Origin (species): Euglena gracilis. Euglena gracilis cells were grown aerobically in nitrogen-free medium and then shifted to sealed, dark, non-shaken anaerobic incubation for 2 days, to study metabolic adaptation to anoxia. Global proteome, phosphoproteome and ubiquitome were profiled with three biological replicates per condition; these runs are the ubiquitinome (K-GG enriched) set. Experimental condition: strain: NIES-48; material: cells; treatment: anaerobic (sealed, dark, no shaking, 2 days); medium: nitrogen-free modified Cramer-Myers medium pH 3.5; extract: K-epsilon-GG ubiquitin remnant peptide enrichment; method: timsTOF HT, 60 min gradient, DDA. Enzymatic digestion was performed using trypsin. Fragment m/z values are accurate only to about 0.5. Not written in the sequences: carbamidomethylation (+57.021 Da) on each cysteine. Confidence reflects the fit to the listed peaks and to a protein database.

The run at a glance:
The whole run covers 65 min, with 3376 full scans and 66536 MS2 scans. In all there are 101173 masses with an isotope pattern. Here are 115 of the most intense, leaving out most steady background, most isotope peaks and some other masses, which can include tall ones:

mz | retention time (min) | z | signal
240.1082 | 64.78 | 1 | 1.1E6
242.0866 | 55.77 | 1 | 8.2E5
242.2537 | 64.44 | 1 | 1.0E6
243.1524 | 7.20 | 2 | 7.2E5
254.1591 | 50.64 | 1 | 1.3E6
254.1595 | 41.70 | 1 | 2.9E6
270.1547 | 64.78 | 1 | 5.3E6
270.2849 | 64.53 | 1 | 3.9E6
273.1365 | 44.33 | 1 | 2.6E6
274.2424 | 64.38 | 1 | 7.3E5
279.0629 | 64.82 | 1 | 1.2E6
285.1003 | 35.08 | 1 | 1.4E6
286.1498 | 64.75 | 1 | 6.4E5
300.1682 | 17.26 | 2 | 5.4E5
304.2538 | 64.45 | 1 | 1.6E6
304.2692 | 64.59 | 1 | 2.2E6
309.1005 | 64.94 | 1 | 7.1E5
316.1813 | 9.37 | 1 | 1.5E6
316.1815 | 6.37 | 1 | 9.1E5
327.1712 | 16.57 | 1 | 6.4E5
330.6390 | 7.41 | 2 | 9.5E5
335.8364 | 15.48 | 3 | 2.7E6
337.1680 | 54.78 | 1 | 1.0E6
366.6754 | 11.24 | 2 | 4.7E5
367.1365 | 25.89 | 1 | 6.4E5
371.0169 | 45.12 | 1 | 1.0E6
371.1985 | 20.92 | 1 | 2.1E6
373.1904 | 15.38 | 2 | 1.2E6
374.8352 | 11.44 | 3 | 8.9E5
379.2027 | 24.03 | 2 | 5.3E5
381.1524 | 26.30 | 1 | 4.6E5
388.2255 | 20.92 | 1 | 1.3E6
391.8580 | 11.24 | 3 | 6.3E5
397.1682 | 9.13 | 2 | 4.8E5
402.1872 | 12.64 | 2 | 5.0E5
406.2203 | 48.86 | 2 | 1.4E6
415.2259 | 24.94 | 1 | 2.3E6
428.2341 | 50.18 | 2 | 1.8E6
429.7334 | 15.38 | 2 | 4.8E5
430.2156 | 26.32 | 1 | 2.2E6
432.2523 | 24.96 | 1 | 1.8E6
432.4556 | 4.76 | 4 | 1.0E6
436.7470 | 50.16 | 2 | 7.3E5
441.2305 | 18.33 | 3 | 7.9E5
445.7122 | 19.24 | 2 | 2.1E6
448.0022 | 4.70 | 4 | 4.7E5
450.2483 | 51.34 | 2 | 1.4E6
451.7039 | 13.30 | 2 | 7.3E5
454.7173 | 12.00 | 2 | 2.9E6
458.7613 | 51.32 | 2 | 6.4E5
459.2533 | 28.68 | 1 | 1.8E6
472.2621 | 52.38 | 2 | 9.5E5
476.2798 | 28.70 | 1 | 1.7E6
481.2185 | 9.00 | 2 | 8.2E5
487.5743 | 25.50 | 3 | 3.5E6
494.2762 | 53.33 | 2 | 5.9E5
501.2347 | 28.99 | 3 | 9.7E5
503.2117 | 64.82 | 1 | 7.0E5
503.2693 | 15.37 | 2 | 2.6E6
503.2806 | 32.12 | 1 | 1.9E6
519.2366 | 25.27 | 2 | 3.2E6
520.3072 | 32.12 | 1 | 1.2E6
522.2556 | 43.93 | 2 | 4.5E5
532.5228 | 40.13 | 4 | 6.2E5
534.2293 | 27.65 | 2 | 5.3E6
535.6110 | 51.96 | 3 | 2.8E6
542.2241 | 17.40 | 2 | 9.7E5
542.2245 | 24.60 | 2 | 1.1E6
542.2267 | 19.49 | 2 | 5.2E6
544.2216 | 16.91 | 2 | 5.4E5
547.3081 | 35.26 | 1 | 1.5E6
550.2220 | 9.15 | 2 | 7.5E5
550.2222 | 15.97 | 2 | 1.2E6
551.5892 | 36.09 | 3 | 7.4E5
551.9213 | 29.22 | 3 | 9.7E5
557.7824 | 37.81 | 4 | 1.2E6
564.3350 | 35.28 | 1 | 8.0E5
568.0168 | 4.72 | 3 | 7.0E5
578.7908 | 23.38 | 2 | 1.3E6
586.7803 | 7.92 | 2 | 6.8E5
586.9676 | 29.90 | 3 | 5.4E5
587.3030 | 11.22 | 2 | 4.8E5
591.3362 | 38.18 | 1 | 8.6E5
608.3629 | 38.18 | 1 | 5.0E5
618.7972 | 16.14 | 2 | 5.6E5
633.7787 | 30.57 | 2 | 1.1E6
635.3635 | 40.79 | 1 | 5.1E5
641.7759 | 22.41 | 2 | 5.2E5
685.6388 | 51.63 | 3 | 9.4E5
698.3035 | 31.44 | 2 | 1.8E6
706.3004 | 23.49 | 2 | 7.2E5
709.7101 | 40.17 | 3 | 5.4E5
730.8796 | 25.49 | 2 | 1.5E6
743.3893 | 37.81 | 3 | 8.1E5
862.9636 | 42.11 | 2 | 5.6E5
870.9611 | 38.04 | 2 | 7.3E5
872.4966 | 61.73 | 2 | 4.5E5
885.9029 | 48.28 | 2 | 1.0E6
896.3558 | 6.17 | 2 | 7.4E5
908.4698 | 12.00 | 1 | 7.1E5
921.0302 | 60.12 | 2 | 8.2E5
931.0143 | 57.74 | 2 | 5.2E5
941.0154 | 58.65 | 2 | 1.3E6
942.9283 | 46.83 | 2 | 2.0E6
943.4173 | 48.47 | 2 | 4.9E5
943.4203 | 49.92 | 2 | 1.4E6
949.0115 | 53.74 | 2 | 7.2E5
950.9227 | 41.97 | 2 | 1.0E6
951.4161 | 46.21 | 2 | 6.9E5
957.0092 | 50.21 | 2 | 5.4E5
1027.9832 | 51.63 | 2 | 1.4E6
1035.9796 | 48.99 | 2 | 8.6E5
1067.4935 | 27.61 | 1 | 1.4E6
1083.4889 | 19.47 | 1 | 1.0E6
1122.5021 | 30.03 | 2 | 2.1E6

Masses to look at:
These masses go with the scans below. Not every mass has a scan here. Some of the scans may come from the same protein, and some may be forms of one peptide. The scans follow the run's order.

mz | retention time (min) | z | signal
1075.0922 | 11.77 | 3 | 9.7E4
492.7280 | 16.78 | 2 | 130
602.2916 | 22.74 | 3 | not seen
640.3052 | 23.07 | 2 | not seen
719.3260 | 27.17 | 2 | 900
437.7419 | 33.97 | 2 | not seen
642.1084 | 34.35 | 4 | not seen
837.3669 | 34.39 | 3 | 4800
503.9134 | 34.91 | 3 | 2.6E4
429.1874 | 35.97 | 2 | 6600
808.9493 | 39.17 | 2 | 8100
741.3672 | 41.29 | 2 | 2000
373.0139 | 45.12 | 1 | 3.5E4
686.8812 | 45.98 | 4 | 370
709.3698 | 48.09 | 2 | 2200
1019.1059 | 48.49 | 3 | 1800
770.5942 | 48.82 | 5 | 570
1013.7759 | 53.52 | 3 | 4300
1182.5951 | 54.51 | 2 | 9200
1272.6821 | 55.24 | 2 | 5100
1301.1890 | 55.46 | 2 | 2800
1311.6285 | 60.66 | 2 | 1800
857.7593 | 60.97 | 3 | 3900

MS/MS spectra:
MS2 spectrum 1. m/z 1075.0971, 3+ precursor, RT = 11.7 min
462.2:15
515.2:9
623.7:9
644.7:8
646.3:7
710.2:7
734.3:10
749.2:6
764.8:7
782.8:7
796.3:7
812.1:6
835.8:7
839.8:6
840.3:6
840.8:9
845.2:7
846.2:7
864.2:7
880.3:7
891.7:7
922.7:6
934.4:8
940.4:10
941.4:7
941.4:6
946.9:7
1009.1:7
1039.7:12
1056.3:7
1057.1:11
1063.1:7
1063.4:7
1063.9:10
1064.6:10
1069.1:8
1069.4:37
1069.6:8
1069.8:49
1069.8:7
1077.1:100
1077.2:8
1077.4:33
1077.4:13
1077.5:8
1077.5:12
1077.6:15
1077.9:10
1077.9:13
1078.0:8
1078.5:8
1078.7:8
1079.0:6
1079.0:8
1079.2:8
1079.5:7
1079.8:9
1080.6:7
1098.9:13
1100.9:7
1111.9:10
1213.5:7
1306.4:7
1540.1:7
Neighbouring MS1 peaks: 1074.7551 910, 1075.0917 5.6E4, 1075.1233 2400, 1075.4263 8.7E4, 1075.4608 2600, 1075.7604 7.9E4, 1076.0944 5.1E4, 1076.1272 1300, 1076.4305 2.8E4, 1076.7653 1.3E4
Best hit: GGSGGSHGGGSGFGGESGGSYGGGEEASGSGGGYGGGSGK
Confidence: 90%
From: Keratin, type I cytoskeletal 9 (KRT9, P35527, Homo sapiens) (or a close relative), a common contaminant
Identified fragments: y6 = 462.2, y10 = 796.3, y12 = 940.4, y20²⁺ = 846.2, y27²⁺ = 1111.9, y29²⁺ = 1213.5, b16²⁺ = 623.7, b24²⁺ = 934.4, b26²⁺ = 1063.4, b27²⁺ = 1098.9, precursor-H2O³⁺ = 1069.4, y12 iso1 = 941.4

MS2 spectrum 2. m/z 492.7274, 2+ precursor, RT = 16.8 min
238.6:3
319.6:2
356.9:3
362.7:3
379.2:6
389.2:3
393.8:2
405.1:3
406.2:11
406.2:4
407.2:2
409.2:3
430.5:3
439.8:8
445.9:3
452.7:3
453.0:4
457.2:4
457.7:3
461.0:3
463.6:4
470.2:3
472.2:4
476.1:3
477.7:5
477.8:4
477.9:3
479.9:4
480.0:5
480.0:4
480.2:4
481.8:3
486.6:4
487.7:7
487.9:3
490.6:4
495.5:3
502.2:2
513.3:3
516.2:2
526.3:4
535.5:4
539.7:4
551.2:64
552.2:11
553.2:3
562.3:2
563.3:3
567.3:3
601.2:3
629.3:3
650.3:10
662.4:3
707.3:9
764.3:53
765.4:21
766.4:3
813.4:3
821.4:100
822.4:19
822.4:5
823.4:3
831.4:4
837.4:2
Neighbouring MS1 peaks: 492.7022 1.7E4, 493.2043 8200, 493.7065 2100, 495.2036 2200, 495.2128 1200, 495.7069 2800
Best hit: YGGGVGDFGR
Confidence: 99%
From: Light harvesting chlorophyll a /b binding protein of PSII (LHCPII, Q39725, Euglena gracilis)
Identified fragments: y3 = 379.2, y5 = 551.2, y6 = 650.3, y7 = 707.3, y8 = 764.3, y9 = 821.4, a5 = 406.2, y5 iso1 = 552.2, y8 iso1 = 765.4, y9 iso1 = 822.4

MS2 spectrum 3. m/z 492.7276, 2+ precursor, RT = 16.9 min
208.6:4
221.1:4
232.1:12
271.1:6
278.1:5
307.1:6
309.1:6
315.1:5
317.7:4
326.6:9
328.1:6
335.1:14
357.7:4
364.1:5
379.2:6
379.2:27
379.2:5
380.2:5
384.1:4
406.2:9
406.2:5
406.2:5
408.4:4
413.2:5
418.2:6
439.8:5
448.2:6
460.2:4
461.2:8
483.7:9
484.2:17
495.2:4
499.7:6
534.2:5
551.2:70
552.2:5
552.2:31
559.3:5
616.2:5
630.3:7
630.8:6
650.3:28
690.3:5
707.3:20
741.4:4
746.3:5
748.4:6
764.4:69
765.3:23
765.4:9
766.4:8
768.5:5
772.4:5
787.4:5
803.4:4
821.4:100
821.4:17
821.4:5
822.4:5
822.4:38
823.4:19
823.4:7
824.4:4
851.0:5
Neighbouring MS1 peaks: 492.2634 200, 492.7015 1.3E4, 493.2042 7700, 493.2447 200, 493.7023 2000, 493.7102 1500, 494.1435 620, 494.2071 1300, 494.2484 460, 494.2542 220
Same precursor as scan 2 and at about the same time. The peaks in common include scan 2's y3, y5, y6, y7, y8 and y9.
Best hit: YGGGVGDFGR
Confidence: 99%
From: Light harvesting chlorophyll a /b binding protein of PSII (LHCPII, Q39725, Euglena gracilis)
Identified fragments: y2 = 232.1, y3 = 379.2, y5 = 551.2, y6 = 650.3, y7 = 707.3, y8 = 764.4, y9 = 821.4, b2 = 221.1, b3 = 278.1, b4 = 335.1, y5-NH3 = 534.2, y7-NH3 = 690.3, y8-H2O = 746.3, y9-H2O = 803.4, a4 = 307.1, a5 = 406.2, precursor-H2O²⁺ = 483.7, y5 iso1 = 552.2, y8 iso1 = 765.3

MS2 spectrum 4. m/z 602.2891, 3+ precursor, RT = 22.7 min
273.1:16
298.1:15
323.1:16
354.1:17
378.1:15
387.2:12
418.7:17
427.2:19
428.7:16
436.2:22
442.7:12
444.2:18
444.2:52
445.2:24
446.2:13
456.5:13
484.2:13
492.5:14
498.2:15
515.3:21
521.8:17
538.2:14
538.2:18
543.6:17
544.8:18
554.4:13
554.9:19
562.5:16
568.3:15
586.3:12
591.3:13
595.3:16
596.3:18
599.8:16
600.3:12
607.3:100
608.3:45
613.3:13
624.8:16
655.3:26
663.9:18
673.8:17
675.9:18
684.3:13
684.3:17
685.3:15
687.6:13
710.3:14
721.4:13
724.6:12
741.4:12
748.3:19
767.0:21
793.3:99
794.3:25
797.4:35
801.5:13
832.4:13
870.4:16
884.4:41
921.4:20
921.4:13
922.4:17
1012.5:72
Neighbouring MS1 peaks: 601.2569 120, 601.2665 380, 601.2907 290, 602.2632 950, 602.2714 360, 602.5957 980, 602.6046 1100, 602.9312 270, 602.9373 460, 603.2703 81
Best hit: AAPKSDNLSQWYGPDR
Confidence: 99%
From: Light harvesting chlorophyll a /b binding protein of PSII (LHCPII, Q39725, Euglena gracilis)
Identified fragments: y3 = 387.2, y4 = 444.2, y5 = 607.3, y6 = 793.3, y7 = 921.4, y11²⁺ = 675.9, y14²⁺ = 832.4, b7 = 684.3, b8 = 797.4, b9 = 884.4, b9²⁺ = 442.7, b10 = 1012.5, b11²⁺ = 599.8, y2-NH3 = 273.1, b13²⁺ or y12-H2O²⁺ = 710.3, y5 iso1 = 608.3, y6 iso1 = 794.3

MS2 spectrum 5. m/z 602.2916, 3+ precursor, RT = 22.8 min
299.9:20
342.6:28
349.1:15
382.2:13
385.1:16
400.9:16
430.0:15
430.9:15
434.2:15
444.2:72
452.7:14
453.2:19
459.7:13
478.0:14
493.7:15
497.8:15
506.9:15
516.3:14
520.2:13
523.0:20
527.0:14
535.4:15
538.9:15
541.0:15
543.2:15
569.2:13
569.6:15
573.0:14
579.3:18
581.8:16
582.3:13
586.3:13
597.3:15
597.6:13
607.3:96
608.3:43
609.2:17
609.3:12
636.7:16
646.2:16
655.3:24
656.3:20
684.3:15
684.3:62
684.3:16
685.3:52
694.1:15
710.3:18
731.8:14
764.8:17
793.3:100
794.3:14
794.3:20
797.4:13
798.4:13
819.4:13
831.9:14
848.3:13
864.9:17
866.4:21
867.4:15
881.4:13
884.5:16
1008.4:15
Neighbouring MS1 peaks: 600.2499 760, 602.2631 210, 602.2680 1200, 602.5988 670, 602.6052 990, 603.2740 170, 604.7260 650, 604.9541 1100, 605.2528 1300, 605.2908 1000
The same precursor as scan 4 and at about the same time. The peaks in common include that scan's b7, b8, b9, y4, y5, y6 and y14²⁺.
Best hit: AAPKSDNLSQWYGPDR
Confidence: 99%
From: Light harvesting chlorophyll a /b binding protein of PSII (LHCPII, Q39725, Euglena gracilis)
Identified fragments: y4 = 444.2, y5 = 607.3, y6 = 793.3, y8 = 1008.4, y14²⁺ = 831.9, b7 = 684.3, b7²⁺ = 342.6, b8 = 797.4, b9 = 884.5, b10²⁺ = 506.9, b9-H2O = 866.4, b13²⁺ or y12-H2O²⁺ = 710.3, y5 iso1 = 608.3, y6 iso1 = 794.3

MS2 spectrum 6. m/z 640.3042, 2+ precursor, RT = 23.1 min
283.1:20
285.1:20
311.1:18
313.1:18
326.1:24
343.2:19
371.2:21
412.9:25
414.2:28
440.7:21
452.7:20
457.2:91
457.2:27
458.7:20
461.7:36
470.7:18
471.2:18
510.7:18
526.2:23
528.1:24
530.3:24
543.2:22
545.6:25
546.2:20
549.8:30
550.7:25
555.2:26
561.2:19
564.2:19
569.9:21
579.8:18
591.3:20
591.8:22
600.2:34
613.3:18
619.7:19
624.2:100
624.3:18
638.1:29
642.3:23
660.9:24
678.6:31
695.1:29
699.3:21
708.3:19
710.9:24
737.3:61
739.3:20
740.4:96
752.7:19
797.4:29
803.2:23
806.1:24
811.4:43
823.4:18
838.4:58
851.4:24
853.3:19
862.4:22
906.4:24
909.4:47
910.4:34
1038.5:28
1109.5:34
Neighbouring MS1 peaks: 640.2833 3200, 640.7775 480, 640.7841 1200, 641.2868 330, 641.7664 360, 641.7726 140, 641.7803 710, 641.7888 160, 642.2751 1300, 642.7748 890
Best hit: unidentified

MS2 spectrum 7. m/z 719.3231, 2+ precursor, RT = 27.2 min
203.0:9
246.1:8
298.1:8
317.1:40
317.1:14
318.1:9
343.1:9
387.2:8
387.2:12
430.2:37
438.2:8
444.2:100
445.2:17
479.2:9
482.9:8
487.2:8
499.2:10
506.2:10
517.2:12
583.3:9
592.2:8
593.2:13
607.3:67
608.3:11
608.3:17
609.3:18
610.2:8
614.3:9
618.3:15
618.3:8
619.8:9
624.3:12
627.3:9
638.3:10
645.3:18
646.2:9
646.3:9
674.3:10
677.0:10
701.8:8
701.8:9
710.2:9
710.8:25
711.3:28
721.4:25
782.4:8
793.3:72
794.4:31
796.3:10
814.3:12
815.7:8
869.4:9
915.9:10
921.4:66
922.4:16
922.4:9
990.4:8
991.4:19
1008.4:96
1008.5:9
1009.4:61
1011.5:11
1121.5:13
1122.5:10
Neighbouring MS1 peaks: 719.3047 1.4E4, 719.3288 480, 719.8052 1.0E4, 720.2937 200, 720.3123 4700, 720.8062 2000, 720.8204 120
Relative to scan 4, the neutral mass is about 367.21 Da lighter. Shared peaks include that scan's y3, y4, y5, y6 and y7. Moved by the same mass: scan 4's b7 to 317.1 (b3 here), b8 to 430.2 (b4 here), b9 to 517.2 (b5 here), b10 to 645.3 (b6 here).
Best hit: SDNLSQWYGPDR
Confidence: 99%
From: Light harvesting chlorophyll a /b binding protein of PSII (LHCPII, Q39725, Euglena gracilis)
Identified fragments: y3 = 387.2, y4 = 444.2, y5 = 607.3, y6 = 793.3, y7 = 921.4, y8 = 1008.4, y9 = 1121.5, y10²⁺ = 618.3, b2 = 203.0, b3 = 317.1, b4 = 430.2, b5 = 517.2, b6 = 645.3, y8-H2O = 990.4, y8-NH3 = 991.4, b5-H2O = 499.2, b6-H2O = 627.3, b7-NH3 = 814.3, precursor-H2O²⁺ = 710.2, y4 iso1 = 445.2, y5 iso1 = 608.3, b6 iso1 = 646.2, y6 iso1 = 794.4, y7 iso1 = 922.4, y9 iso1 = 1122.5

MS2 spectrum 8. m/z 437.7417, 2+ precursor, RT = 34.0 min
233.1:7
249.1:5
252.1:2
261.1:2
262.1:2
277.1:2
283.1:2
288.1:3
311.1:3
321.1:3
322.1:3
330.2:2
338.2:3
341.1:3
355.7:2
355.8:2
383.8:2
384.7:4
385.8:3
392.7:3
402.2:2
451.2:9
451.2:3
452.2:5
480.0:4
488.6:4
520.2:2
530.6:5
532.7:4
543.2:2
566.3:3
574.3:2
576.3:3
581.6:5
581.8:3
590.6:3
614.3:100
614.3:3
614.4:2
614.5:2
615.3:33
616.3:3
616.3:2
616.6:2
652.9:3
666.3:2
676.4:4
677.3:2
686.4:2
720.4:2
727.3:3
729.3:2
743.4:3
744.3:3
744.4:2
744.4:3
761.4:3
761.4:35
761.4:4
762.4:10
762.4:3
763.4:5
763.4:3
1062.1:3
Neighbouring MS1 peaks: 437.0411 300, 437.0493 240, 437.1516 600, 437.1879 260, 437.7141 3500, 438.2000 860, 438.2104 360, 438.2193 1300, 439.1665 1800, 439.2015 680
Best hit: EEVNAALK selected as M+1
Confidence: 95%
From: Glyceraldehyde-3-phosphate dehydrogenase (A0A0S3IUP6, Euglena gracilis)
Identified fragments: y4 = 402.2, y7 = 744.4, b5 = 543.2, b6 = 614.3, a3 = 330.2

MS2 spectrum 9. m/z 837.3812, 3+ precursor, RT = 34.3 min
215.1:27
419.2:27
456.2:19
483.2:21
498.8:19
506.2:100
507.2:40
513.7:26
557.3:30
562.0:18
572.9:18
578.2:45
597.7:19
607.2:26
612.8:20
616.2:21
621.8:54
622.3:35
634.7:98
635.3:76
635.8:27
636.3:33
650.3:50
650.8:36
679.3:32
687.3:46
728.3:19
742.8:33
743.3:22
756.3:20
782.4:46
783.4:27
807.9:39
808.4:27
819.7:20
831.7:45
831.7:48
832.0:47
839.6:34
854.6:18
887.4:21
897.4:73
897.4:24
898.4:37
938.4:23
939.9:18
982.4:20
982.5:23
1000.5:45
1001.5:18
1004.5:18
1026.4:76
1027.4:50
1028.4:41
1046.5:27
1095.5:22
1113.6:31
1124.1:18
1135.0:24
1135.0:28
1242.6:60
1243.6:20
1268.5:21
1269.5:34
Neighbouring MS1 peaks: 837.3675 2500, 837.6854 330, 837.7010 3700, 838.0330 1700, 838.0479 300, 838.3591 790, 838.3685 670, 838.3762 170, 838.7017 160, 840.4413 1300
Best hit: EIETYHNLLEGGQEDFESSGAGK
Confidence: 99%
From: Keratin, type I cytoskeletal 9 (KRT9, P35527, Homo sapiens) (or a close relative), a common contaminant
Identified fragments: y5 = 419.2, y6 = 506.2, y7 = 635.3, y8 = 782.4, y9 = 897.4, y10 = 1026.4, y10²⁺ = 513.7, y11²⁺ = 578.2, y13 = 1268.5, y13²⁺ = 634.7, y21²⁺ = 1135.0, b7 = 887.4, b8 = 1000.5, b9 = 1113.6, b9²⁺ = 557.3, b10 = 1242.6, b10²⁺ = 621.8, b11²⁺ = 650.3, b12²⁺ = 679.3, b13²⁺ = 742.8, b14²⁺ = 807.9, b18²⁺ = 1046.5, b8-H2O = 982.5, b9-H2O = 1095.5, a2 = 215.1, y12-NH3²⁺ or y12-H2O²⁺ = 597.7, y15²⁺ or b6-NH3 = 756.3, b16²⁺ or y18²⁺ = 938.4, precursor-H2O³⁺ = 831.7, y6 iso1 = 507.2, y8 iso1 = 783.4, b8 iso1 = 1001.5, y10 iso1 = 1027.4, b10 iso1 = 1243.6

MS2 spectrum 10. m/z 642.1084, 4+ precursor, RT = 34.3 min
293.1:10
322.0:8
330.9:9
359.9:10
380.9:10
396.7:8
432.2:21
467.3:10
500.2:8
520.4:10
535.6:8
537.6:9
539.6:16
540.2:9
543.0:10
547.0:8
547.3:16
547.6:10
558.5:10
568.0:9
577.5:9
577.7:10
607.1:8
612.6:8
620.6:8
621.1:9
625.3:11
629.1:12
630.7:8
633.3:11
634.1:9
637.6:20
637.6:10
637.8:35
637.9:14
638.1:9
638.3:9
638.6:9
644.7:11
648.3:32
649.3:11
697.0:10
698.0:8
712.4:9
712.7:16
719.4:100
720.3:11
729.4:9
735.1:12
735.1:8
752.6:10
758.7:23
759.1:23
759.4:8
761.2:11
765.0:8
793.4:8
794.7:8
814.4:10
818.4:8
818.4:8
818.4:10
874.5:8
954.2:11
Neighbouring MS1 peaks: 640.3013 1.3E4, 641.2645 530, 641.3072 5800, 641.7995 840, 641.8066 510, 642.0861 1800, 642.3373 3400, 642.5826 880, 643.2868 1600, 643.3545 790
Best hit: EYALGQFKSRNIKVLVATDVASR
Confidence: 90%
From: RNA helicase (DDX3A, A0AA51UAP6, Euglena gracilis)
Identified fragments: y4 = 432.2, y5 = 547.3, y6 = 648.3, y7 = 719.4, y8 = 818.4, b2 = 293.1, b15²⁺ = 874.5, precursor-H2O⁴⁺ = 637.8, y6 iso1 = 649.3, y7 iso1 = 720.3

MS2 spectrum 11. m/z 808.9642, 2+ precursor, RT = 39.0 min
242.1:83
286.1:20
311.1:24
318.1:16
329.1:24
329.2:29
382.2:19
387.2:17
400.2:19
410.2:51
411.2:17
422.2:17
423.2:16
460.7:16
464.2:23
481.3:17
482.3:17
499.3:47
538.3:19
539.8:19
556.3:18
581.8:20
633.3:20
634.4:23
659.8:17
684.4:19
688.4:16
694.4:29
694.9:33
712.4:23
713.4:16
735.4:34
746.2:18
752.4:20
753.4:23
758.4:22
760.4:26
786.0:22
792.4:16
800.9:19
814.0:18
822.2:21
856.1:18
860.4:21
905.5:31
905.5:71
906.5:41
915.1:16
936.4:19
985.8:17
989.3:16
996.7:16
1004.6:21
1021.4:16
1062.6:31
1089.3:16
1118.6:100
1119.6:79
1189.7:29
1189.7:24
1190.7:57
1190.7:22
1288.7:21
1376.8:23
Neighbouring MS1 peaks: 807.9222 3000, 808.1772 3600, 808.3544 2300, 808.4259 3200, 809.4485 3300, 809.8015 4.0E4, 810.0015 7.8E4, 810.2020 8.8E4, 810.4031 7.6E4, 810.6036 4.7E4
Best hit: LQSVAGGVGLTVLSTSK
Confidence: 99%
From: Small ribosomal subunit protein uS8c (rps8, P21508, Euglena gracilis)
Identified fragments: y4 = 422.2, y6 = 634.4, y7 = 735.4, y9 = 905.5, y10 = 1004.6, y12 = 1118.6, y13 = 1189.7, y14 = 1288.7, y15²⁺ = 688.4, b2 = 242.1, b3 = 329.2, b5 = 499.3, b6 = 556.3, b8 = 712.4, y3-NH3 = 318.1, b3-H2O = 311.1, b4-H2O = 410.2, b5-H2O = 481.3, b5-NH3 = 482.3, b6-H2O = 538.3, b8-H2O = 694.4, a4 = 400.2, a8 = 684.4, y16²⁺ or b9-NH3 = 752.4, y9 iso1 = 906.5, y12 iso1 = 1119.6

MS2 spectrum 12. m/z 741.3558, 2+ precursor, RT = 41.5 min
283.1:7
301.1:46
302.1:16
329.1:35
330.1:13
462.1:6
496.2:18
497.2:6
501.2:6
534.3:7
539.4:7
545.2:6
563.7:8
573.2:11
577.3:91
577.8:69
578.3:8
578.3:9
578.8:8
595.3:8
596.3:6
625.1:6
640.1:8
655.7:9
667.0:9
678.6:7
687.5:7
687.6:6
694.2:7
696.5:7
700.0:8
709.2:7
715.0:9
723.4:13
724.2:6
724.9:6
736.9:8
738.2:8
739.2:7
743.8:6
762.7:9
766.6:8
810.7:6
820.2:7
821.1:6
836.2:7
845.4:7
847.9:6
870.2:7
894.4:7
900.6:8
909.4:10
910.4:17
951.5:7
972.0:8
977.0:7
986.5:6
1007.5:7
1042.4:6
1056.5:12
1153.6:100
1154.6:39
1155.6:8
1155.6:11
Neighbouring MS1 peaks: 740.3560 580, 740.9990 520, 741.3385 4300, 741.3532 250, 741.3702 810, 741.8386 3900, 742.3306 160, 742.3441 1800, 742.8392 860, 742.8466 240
Best hit: GN[+0.9840]GVPFGEGAVWYK
Confidence: 90%
From: Light harvesting chlorophyll a /b binding protein of PSII (LHCPII, Q39725, Euglena gracilis)
Identified fragments: y3 = 496.2, y4 = 595.3, y6 = 723.4, y8 = 909.4, y9 = 1056.5, y10 = 1153.6, y10²⁺ = 577.8, y12²⁺ = 655.7, b4 = 329.1, b6 = 573.2, b11 = 986.5, a4 = 301.1, a6 = 545.2, y3 iso1 = 497.2, y6 iso1 = 724.2, y10 iso1 = 1154.6

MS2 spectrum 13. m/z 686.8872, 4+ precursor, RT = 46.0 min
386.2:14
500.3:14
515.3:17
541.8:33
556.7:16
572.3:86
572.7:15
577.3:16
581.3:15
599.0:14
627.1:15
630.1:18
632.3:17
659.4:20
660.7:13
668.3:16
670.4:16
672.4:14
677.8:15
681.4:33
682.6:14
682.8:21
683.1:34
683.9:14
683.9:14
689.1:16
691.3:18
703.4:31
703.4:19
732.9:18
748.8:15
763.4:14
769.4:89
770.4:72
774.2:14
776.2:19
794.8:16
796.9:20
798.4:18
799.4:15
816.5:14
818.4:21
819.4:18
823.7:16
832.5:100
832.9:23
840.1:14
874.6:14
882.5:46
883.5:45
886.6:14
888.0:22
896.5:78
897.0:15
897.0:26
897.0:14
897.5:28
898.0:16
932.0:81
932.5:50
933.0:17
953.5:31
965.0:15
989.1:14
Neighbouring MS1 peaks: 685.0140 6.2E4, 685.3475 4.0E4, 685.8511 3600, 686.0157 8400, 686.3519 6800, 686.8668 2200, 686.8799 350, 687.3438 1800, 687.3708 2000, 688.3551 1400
Best hit: VANRGLSAIAQAESLRYKLMGGLAVR
Confidence: 99%
From: 40S ribosomal protein S3 (A0A7L5NVN2, Euglena gracilis)
Identified fragments: y5 = 515.3, y6 = 572.3, y7 = 703.4, y8 = 816.5, y14²⁺ = 796.9, y15²⁺ = 832.5, y16²⁺ = 896.5, y17²⁺ = 932.0, b8 = 769.4, b9 = 882.5, b10 = 953.5, b11²⁺ = 541.8, b18²⁺ = 965.0, y8-H2O = 798.4, a7 = 670.4, b13-H2O²⁺ or y11²⁺ = 632.3, b7-NH3 or b19³⁺ = 681.4

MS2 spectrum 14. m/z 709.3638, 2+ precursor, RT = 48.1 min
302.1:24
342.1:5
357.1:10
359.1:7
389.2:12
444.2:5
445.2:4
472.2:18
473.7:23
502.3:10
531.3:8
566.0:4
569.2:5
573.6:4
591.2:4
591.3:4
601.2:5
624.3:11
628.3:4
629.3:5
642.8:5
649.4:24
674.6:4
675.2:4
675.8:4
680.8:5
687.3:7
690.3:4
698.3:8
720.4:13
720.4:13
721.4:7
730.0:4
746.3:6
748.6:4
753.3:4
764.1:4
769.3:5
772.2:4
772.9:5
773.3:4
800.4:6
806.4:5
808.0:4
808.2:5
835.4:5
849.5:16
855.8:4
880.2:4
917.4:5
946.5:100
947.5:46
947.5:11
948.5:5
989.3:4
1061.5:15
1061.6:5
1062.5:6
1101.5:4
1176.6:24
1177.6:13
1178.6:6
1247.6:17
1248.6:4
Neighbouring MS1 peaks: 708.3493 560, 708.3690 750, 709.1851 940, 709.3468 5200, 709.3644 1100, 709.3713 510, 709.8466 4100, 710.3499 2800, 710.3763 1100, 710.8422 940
Best hit: GLADDPEAFLELK
Confidence: 99%
From: Light harvesting chlorophyll a /b binding protein of PSII (LHCPII, Q39725, Euglena gracilis)
Identified fragments: y3 = 389.2, y4 = 502.3, y5 = 649.4, y6 = 720.4, y7 = 849.5, y8 = 946.5, y8²⁺ = 473.7, y9 = 1061.5, y9²⁺ = 531.3, y10 = 1176.6, y11 = 1247.6, y11²⁺ = 624.3, y12²⁺ = 680.8, b4 = 357.1, b5 = 472.2, b6 = 569.2, b7 = 698.3, b8 = 769.3, a5 = 444.2, y8 iso1 = 947.5, y10 iso1 = 1177.6, y11 iso1 = 1248.6

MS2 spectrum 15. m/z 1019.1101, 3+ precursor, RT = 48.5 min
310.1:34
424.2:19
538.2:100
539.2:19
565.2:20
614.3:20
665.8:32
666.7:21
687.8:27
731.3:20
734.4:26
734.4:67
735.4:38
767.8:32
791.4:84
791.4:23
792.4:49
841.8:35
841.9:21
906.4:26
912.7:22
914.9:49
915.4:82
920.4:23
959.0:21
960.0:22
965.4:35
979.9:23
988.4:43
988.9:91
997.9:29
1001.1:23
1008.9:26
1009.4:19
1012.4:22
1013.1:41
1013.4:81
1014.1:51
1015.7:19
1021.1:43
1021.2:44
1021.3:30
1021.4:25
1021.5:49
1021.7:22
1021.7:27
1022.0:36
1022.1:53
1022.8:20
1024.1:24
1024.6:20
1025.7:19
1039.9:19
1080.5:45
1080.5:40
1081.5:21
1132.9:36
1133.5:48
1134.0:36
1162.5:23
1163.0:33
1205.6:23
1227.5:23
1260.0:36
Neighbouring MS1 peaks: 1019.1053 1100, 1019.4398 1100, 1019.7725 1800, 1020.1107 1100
Best hit: EAGHAVCGGSISGM[+15.9949]FGFFFCEGPVNNYK
Confidence: 99%
From: glutamate-1-semialdehyde 2,1-aminomutase (A0A1L3A3C6, Euglena gracilis)
Identified fragments: y2 = 310.1, y3 = 424.2, y4 = 538.2, y6 = 734.4, y7 = 791.4, y8 = 920.4, y9 = 1080.5, y10 = 1227.5, y10²⁺ = 614.3, y11²⁺ = 687.8, y16²⁺ = 965.4, y17²⁺ = 1008.9, b6 = 565.2, b14²⁺ = 665.8, b16²⁺ = 767.8, b17²⁺ = 841.8, b18²⁺ = 915.4, b19²⁺ = 988.9, b21²⁺ = 1133.5, b11-H2O = 1021.5, precursor-H2O³⁺ = 1013.4, y4 iso1 = 539.2, y6 iso1 = 735.4

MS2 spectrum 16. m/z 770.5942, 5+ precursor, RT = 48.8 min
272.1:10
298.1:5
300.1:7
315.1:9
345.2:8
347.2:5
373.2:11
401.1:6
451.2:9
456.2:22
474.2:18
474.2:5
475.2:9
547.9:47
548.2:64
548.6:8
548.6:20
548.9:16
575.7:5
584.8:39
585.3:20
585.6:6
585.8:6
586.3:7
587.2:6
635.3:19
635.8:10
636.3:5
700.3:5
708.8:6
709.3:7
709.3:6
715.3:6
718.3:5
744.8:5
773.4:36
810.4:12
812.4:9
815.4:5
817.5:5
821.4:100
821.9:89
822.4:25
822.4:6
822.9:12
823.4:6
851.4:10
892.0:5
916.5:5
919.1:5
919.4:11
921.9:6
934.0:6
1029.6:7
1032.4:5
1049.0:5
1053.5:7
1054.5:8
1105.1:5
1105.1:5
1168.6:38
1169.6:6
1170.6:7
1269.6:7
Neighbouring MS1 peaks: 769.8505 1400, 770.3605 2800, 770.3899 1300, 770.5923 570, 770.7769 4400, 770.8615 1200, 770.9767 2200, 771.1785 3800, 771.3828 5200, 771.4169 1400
Best hit: WQDTTTADLFAGKKVVVFSLPGAFTPTCSSNHLPR
Confidence: 90%
From: Peroxiredoxin (prx4, W8VMP7, Euglena gracilis)
Identified fragments: y2 = 272.1, y7 = 810.4, y10 = 1168.6, y10²⁺ = 584.8, y11 = 1269.6, y11²⁺ = 635.3, y12²⁺ = 708.8, y15²⁺ = 821.4, b2 = 315.1, b8 = 919.4, b9 = 1032.4, b13²⁺ = 718.3, y9-H2O = 1053.5, y9-NH3 = 1054.5, b2-NH3 = 298.1, b6-H2O = 715.3, y14²⁺ or b14-H2O²⁺ = 773.4, y10 iso1 = 1169.6

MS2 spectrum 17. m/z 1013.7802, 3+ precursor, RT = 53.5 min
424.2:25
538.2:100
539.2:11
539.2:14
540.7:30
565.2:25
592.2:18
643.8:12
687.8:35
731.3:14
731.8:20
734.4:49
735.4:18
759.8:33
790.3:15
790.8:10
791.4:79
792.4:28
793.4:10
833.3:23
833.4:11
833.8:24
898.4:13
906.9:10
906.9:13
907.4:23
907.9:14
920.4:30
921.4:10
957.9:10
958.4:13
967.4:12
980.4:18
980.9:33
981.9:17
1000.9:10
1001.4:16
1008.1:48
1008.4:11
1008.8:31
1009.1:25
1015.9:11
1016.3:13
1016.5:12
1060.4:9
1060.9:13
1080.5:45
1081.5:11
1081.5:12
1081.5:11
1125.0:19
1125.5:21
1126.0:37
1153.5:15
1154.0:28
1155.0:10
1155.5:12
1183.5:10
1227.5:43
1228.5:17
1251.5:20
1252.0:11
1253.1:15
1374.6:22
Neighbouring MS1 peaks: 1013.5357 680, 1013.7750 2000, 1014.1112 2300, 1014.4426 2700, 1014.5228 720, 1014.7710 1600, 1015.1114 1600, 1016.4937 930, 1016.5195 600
Compared with scan 15, this peptide measures about 15.99 Da lighter. Recurring here: that scan's y3, y4, y6, y7, y8, y9, y10 and y11²⁺. Moved by the same mass, divided by the ion's charge: that scan's b16²⁺ to 759.8, b17²⁺ to 833.8, b18²⁺ to 907.4, b19²⁺ to 980.9, b21²⁺ to 1125.5.
Best hit: EAGHAVCGGSISGMFGFFFCEGPVNNYK
Confidence: 99%
From: glutamate-1-semialdehyde 2,1-aminomutase (A0A1L3A3C6, Euglena gracilis)
Identified fragments: y3 = 424.2, y4 = 538.2, y6 = 734.4, y7 = 791.4, y8 = 920.4, y9 = 1080.5, y9²⁺ = 540.7, y10 = 1227.5, y11 = 1374.6, y11²⁺ = 687.8, y16²⁺ = 957.9, y17²⁺ = 1001.4, b6 = 565.2, b13 = 1183.5, b13²⁺ = 592.2, b15²⁺ = 731.8, b16²⁺ = 759.8, b17²⁺ = 833.8, b18²⁺ = 907.4, b19²⁺ = 980.9, b20²⁺ = 1060.9, b21²⁺ = 1125.5, b22²⁺ = 1153.5, b24²⁺ = 1251.5, a13 = 1155.5, precursor-H2O³⁺ = 1008.1, y4 iso1 = 539.2, y6 iso1 = 735.4, y7 iso1 = 792.4, y8 iso1 = 921.4, y9 iso1 = 1081.5, y10 iso1 = 1228.5

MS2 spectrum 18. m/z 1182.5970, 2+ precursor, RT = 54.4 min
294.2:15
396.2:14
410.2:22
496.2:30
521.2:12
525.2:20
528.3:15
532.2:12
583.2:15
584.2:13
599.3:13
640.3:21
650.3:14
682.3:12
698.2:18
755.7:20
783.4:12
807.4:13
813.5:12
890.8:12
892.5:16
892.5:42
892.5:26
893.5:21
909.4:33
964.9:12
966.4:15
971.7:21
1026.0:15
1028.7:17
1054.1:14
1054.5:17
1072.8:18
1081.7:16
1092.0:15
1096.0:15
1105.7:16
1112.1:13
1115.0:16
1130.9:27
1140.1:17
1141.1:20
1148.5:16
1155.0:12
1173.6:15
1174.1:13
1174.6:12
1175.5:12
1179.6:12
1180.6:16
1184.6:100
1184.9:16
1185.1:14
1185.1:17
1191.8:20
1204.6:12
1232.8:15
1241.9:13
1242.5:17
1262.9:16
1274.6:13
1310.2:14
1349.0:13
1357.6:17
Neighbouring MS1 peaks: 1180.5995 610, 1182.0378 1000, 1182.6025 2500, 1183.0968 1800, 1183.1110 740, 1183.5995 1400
Best hit: AADGPLN[+0.9840]GVLGYTELPLVSSDFK
Confidence: 95%
From: Glyceraldehyde-3-phosphate dehydrogenase (A0A0S3IUP6, Euglena gracilis)
Identified fragments: y2 = 294.2, y4 = 496.2, y5 = 583.2, y6 = 682.3, y8 = 892.5, y20²⁺ = 1054.1, b6 = 525.2, b7 = 640.3, b10 = 909.4, b11 = 966.4, precursor-H2O²⁺ = 1173.6

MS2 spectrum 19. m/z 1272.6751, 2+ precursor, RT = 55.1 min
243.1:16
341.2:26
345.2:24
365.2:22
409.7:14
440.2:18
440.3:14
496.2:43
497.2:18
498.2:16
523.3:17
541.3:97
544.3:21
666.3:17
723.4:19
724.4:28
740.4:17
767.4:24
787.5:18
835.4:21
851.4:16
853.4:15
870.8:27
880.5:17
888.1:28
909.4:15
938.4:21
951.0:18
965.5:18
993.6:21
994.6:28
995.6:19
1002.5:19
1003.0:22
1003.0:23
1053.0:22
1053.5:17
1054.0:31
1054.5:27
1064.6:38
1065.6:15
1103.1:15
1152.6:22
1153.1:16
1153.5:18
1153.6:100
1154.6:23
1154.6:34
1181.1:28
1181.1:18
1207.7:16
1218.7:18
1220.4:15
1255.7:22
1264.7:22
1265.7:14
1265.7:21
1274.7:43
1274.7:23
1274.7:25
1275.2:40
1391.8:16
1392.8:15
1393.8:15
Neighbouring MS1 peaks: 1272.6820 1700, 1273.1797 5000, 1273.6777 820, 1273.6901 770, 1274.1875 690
Against scan 12, this peptide measures about 1062.64 Da heavier. The peaks in common include that scan's y3, y6, y8 and y10. Shifted by that mass: scan 12's b4 to 1391.8 (b15 here).
Best hit: ALGVVTPELLAGNGVPFGEGAVWYK
Confidence: 99%
From: Light harvesting chlorophyll a /b binding protein of PSII (LHCPII, Q39725, Euglena gracilis)
Identified fragments: y3 = 496.2, y5 = 666.3, y6 = 723.4, y8 = 909.4, y10 = 1153.6, y19²⁺ = 1002.5, y20²⁺ = 1053.0, b4 = 341.2, b5 = 440.2, b6 = 541.3, b8 = 767.4, b9 = 880.5, b10 = 993.6, b11 = 1064.6, b15 = 1391.8, b6-H2O = 523.3, b13-NH3 = 1218.7, b14-H2O = 1274.7, a13 = 1207.7, y3 iso1 = 497.2, b11 iso1 = 1065.6, y10 iso1 = 1154.6, b15 iso1 = 1392.8

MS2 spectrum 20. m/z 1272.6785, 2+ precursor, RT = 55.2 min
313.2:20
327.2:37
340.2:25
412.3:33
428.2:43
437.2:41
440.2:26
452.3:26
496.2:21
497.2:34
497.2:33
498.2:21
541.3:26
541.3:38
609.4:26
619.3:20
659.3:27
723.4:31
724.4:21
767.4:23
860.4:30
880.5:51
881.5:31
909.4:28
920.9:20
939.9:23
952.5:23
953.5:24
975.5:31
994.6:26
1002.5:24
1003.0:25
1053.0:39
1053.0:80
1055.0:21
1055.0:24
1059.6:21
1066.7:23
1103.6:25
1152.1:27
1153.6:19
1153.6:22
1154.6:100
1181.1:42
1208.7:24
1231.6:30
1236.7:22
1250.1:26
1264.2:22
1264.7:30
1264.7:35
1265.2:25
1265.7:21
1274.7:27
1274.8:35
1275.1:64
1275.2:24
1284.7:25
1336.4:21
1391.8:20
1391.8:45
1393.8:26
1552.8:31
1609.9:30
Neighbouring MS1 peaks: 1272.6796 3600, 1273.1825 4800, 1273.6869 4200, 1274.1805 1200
The same precursor as scan 19 and at about the same time. The peaks in common include scan 19's b9, b15, y3, y6, y8, y10, y19²⁺ and y20²⁺.
Best hit: ALGVVTPELLAGNGVPFGEGAVWYK
Confidence: 90%
From: Light harvesting chlorophyll a /b binding protein of PSII (LHCPII, Q39725, Euglena gracilis)
Identified fragments: y3 = 496.2, y6 = 723.4, y8 = 909.4, y10 = 1153.6, y19²⁺ = 1003.0, y20²⁺ = 1053.0, y22²⁺ = 1152.1, b5 = 440.2, b6 = 541.3, b8 = 767.4, b9 = 880.5, b15 = 1391.8, b10-H2O = 975.5, b12-H2O = 1103.6, b14-H2O = 1274.7, a4 = 313.2, a5 = 412.3, b9 iso1 = 881.5

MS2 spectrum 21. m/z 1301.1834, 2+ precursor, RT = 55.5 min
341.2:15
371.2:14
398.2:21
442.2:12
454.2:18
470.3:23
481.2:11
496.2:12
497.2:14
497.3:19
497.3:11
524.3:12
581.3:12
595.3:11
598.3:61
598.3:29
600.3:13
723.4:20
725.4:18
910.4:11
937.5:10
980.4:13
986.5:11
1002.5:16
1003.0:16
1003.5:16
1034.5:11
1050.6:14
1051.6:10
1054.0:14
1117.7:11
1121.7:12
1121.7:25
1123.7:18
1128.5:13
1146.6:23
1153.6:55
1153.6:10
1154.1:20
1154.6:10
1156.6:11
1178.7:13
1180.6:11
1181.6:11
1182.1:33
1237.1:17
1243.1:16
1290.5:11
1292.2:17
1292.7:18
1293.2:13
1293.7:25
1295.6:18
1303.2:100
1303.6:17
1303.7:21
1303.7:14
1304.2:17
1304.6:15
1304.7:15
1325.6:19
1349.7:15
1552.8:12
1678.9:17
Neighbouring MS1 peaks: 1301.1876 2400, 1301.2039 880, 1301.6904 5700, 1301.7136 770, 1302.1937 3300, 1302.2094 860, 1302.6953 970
Against scan 20, the neutral mass is about 57.01 Da heavier. Recurring here: that scan's y3, y6, y10 and y19²⁺. Moved by the same mass, divided by the ion's charge: that scan's b5 to 497.3 (b6 here), b6 to 598.3 (b7 here), b9 to 937.5 (b10 here), y22²⁺ to 1180.6 (y23²⁺ here).
Best hit: GALGVVTPELLAGNGVPFGEGAVWYK
Confidence: 99%
From: Light harvesting chlorophyll a /b binding protein of PSII (LHCPII, Q39725, Euglena gracilis)
Identified fragments: y3 = 496.2, y4 = 595.3, y6 = 723.4, y10 = 1153.6, y19²⁺ = 1002.5, y23²⁺ = 1180.6, y24²⁺ = 1237.1, b5 = 398.2, b6 = 497.3, b7 = 598.3, b10 = 937.5, b11 = 1050.6, b12 = 1121.7, b13 = 1178.7, b15 = 1349.7, precursor-H2O²⁺ = 1292.2, b11 iso1 = 1051.6

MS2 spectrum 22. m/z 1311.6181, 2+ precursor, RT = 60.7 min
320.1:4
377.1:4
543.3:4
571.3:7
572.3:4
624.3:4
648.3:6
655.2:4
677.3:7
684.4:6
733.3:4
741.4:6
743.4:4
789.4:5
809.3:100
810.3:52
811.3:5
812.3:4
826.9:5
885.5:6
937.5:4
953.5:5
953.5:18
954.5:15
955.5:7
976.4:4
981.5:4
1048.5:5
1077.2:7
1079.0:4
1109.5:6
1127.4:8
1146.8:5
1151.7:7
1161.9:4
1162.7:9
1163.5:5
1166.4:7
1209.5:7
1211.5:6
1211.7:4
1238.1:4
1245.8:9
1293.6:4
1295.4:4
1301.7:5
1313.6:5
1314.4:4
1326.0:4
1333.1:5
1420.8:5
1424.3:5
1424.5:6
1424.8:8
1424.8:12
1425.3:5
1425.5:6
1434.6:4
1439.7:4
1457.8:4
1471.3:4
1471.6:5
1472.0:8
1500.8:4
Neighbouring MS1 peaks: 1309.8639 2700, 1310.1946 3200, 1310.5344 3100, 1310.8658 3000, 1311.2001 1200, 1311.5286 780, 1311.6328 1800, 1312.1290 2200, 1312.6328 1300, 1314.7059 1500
Best hit: unidentified

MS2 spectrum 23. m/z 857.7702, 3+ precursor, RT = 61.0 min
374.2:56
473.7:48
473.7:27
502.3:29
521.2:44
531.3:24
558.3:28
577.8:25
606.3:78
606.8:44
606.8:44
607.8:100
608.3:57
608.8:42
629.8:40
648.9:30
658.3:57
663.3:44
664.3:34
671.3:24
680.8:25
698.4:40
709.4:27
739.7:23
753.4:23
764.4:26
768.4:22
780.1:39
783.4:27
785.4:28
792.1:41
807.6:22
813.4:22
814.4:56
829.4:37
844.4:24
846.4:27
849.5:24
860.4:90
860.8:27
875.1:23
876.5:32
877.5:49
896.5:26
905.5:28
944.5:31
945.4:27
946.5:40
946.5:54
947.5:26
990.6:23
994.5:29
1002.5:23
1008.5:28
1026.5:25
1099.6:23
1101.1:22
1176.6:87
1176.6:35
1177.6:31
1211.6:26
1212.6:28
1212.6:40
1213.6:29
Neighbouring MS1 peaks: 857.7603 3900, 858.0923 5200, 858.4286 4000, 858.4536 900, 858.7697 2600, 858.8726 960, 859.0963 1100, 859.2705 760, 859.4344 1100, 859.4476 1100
Relative to scan 14, the neutral mass is about 1153.58 Da heavier. The peaks in common include scan 14's y4, y7, y8, y8²⁺, y9²⁺, y10 and y12²⁺.
Best hit: PLYPGGPFDPLGLADDPEAFLELK
Confidence: 99%
From: Light harvesting chlorophyll a /b binding protein of PSII (LHCPII, Q39725, Euglena gracilis)
Identified fragments: y4 = 502.3, y7 = 849.5, y8 = 946.5, y8²⁺ = 473.7, y9²⁺ = 531.3, y10 = 1176.6, y12²⁺ = 680.8, y13²⁺ = 709.4, y15²⁺ = 814.4, y18²⁺ = 994.5, y21²⁺ = 1099.6, b3 = 374.2, b8 = 829.4, b9 = 944.5, b12 = 1211.6, b12²⁺ = 606.3, b13²⁺ = 663.3, b14²⁺ = 698.4, b16²⁺ = 813.4, b20-H2O²⁺ = 1026.5, y8 iso1 = 947.5

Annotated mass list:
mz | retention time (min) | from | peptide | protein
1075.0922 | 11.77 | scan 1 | GGSGGSHGGGSGFGGESGGSYGGGEEASGSGGGYGGGSGK | KRT9 of Homo sapiens (or a close relative), a contaminant
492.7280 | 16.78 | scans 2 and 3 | YGGGVGDFGR | LHCPII
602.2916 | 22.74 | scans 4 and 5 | AAPKSDNLSQWYGPDR | LHCPII
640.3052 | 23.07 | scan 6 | unlabelled | -
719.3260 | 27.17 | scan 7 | SDNLSQWYGPDR | LHCPII
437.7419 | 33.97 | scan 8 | EEVNAALK selected as M+1 | Glyceraldehyde-3-phosphate dehydrogenase (A0A0S3IUP6)
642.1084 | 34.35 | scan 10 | EYALGQFKSRNIKVLVATDVASR | DDX3A
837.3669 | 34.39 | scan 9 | EIETYHNLLEGGQEDFESSGAGK | KRT9 of Homo sapiens (or a close relative), a contaminant
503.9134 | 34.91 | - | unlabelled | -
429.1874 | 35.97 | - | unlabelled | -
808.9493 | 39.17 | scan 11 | LQSVAGGVGLTVLSTSK | rps8
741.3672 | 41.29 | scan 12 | GN[+0.9840]GVPFGEGAVWYK | LHCPII
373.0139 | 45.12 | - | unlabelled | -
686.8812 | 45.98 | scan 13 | VANRGLSAIAQAESLRYKLMGGLAVR | 40S ribosomal protein S3 (A0A7L5NVN2)
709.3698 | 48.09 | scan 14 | GLADDPEAFLELK | LHCPII
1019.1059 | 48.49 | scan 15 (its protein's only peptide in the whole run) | EAGHAVCGGSISGM[+15.9949]FGFFFCEGPVNNYK | glutamate-1-semialdehyde 2,1-aminomutase (A0A1L3A3C6) (rests on one peptide)
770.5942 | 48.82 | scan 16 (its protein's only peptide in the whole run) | WQDTTTADLFAGKKVVVFSLPGAFTPTCSSNHLPR | prx4 (rests on one peptide)
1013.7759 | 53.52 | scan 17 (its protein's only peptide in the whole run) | EAGHAVCGGSISGMFGFFFCEGPVNNYK | glutamate-1-semialdehyde 2,1-aminomutase (A0A1L3A3C6) (rests on one peptide)
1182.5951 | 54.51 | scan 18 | AADGPLN[+0.9840]GVLGYTELPLVSSDFK | Glyceraldehyde-3-phosphate dehydrogenase (A0A0S3IUP6)
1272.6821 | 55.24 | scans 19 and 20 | ALGVVTPELLAGNGVPFGEGAVWYK | LHCPII
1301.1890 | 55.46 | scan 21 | GALGVVTPELLAGNGVPFGEGAVWYK | LHCPII
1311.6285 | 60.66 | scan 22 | unlabelled | -
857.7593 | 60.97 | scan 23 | PLYPGGPFDPLGLADDPEAFLELK | LHCPII

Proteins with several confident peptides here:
- Scans 1 and 9: 2 peptides of Keratin, type I cytoskeletal 9 (KRT9, P35527, Homo sapiens), a common contaminant. These scans cover residues 450-472 and 580-619 of its 623 residues.
- Scans 2, 3, 4, 5, 7, 12, 14, 19, 20, 21 and 23: 8 peptides of Light harvesting chlorophyll a /b binding protein of PSII (LHCPII, Q39725, Euglena gracilis). These scans cover residues 38-61, 124-139, 193-218 and 262-271 of its 1055 residues.
- Scans 8 and 18: 2 peptides of Glyceraldehyde-3-phosphate dehydrogenase (A0A0S3IUP6, Euglena gracilis). These scans cover residues 381-388 and 390-412 of its 460 residues.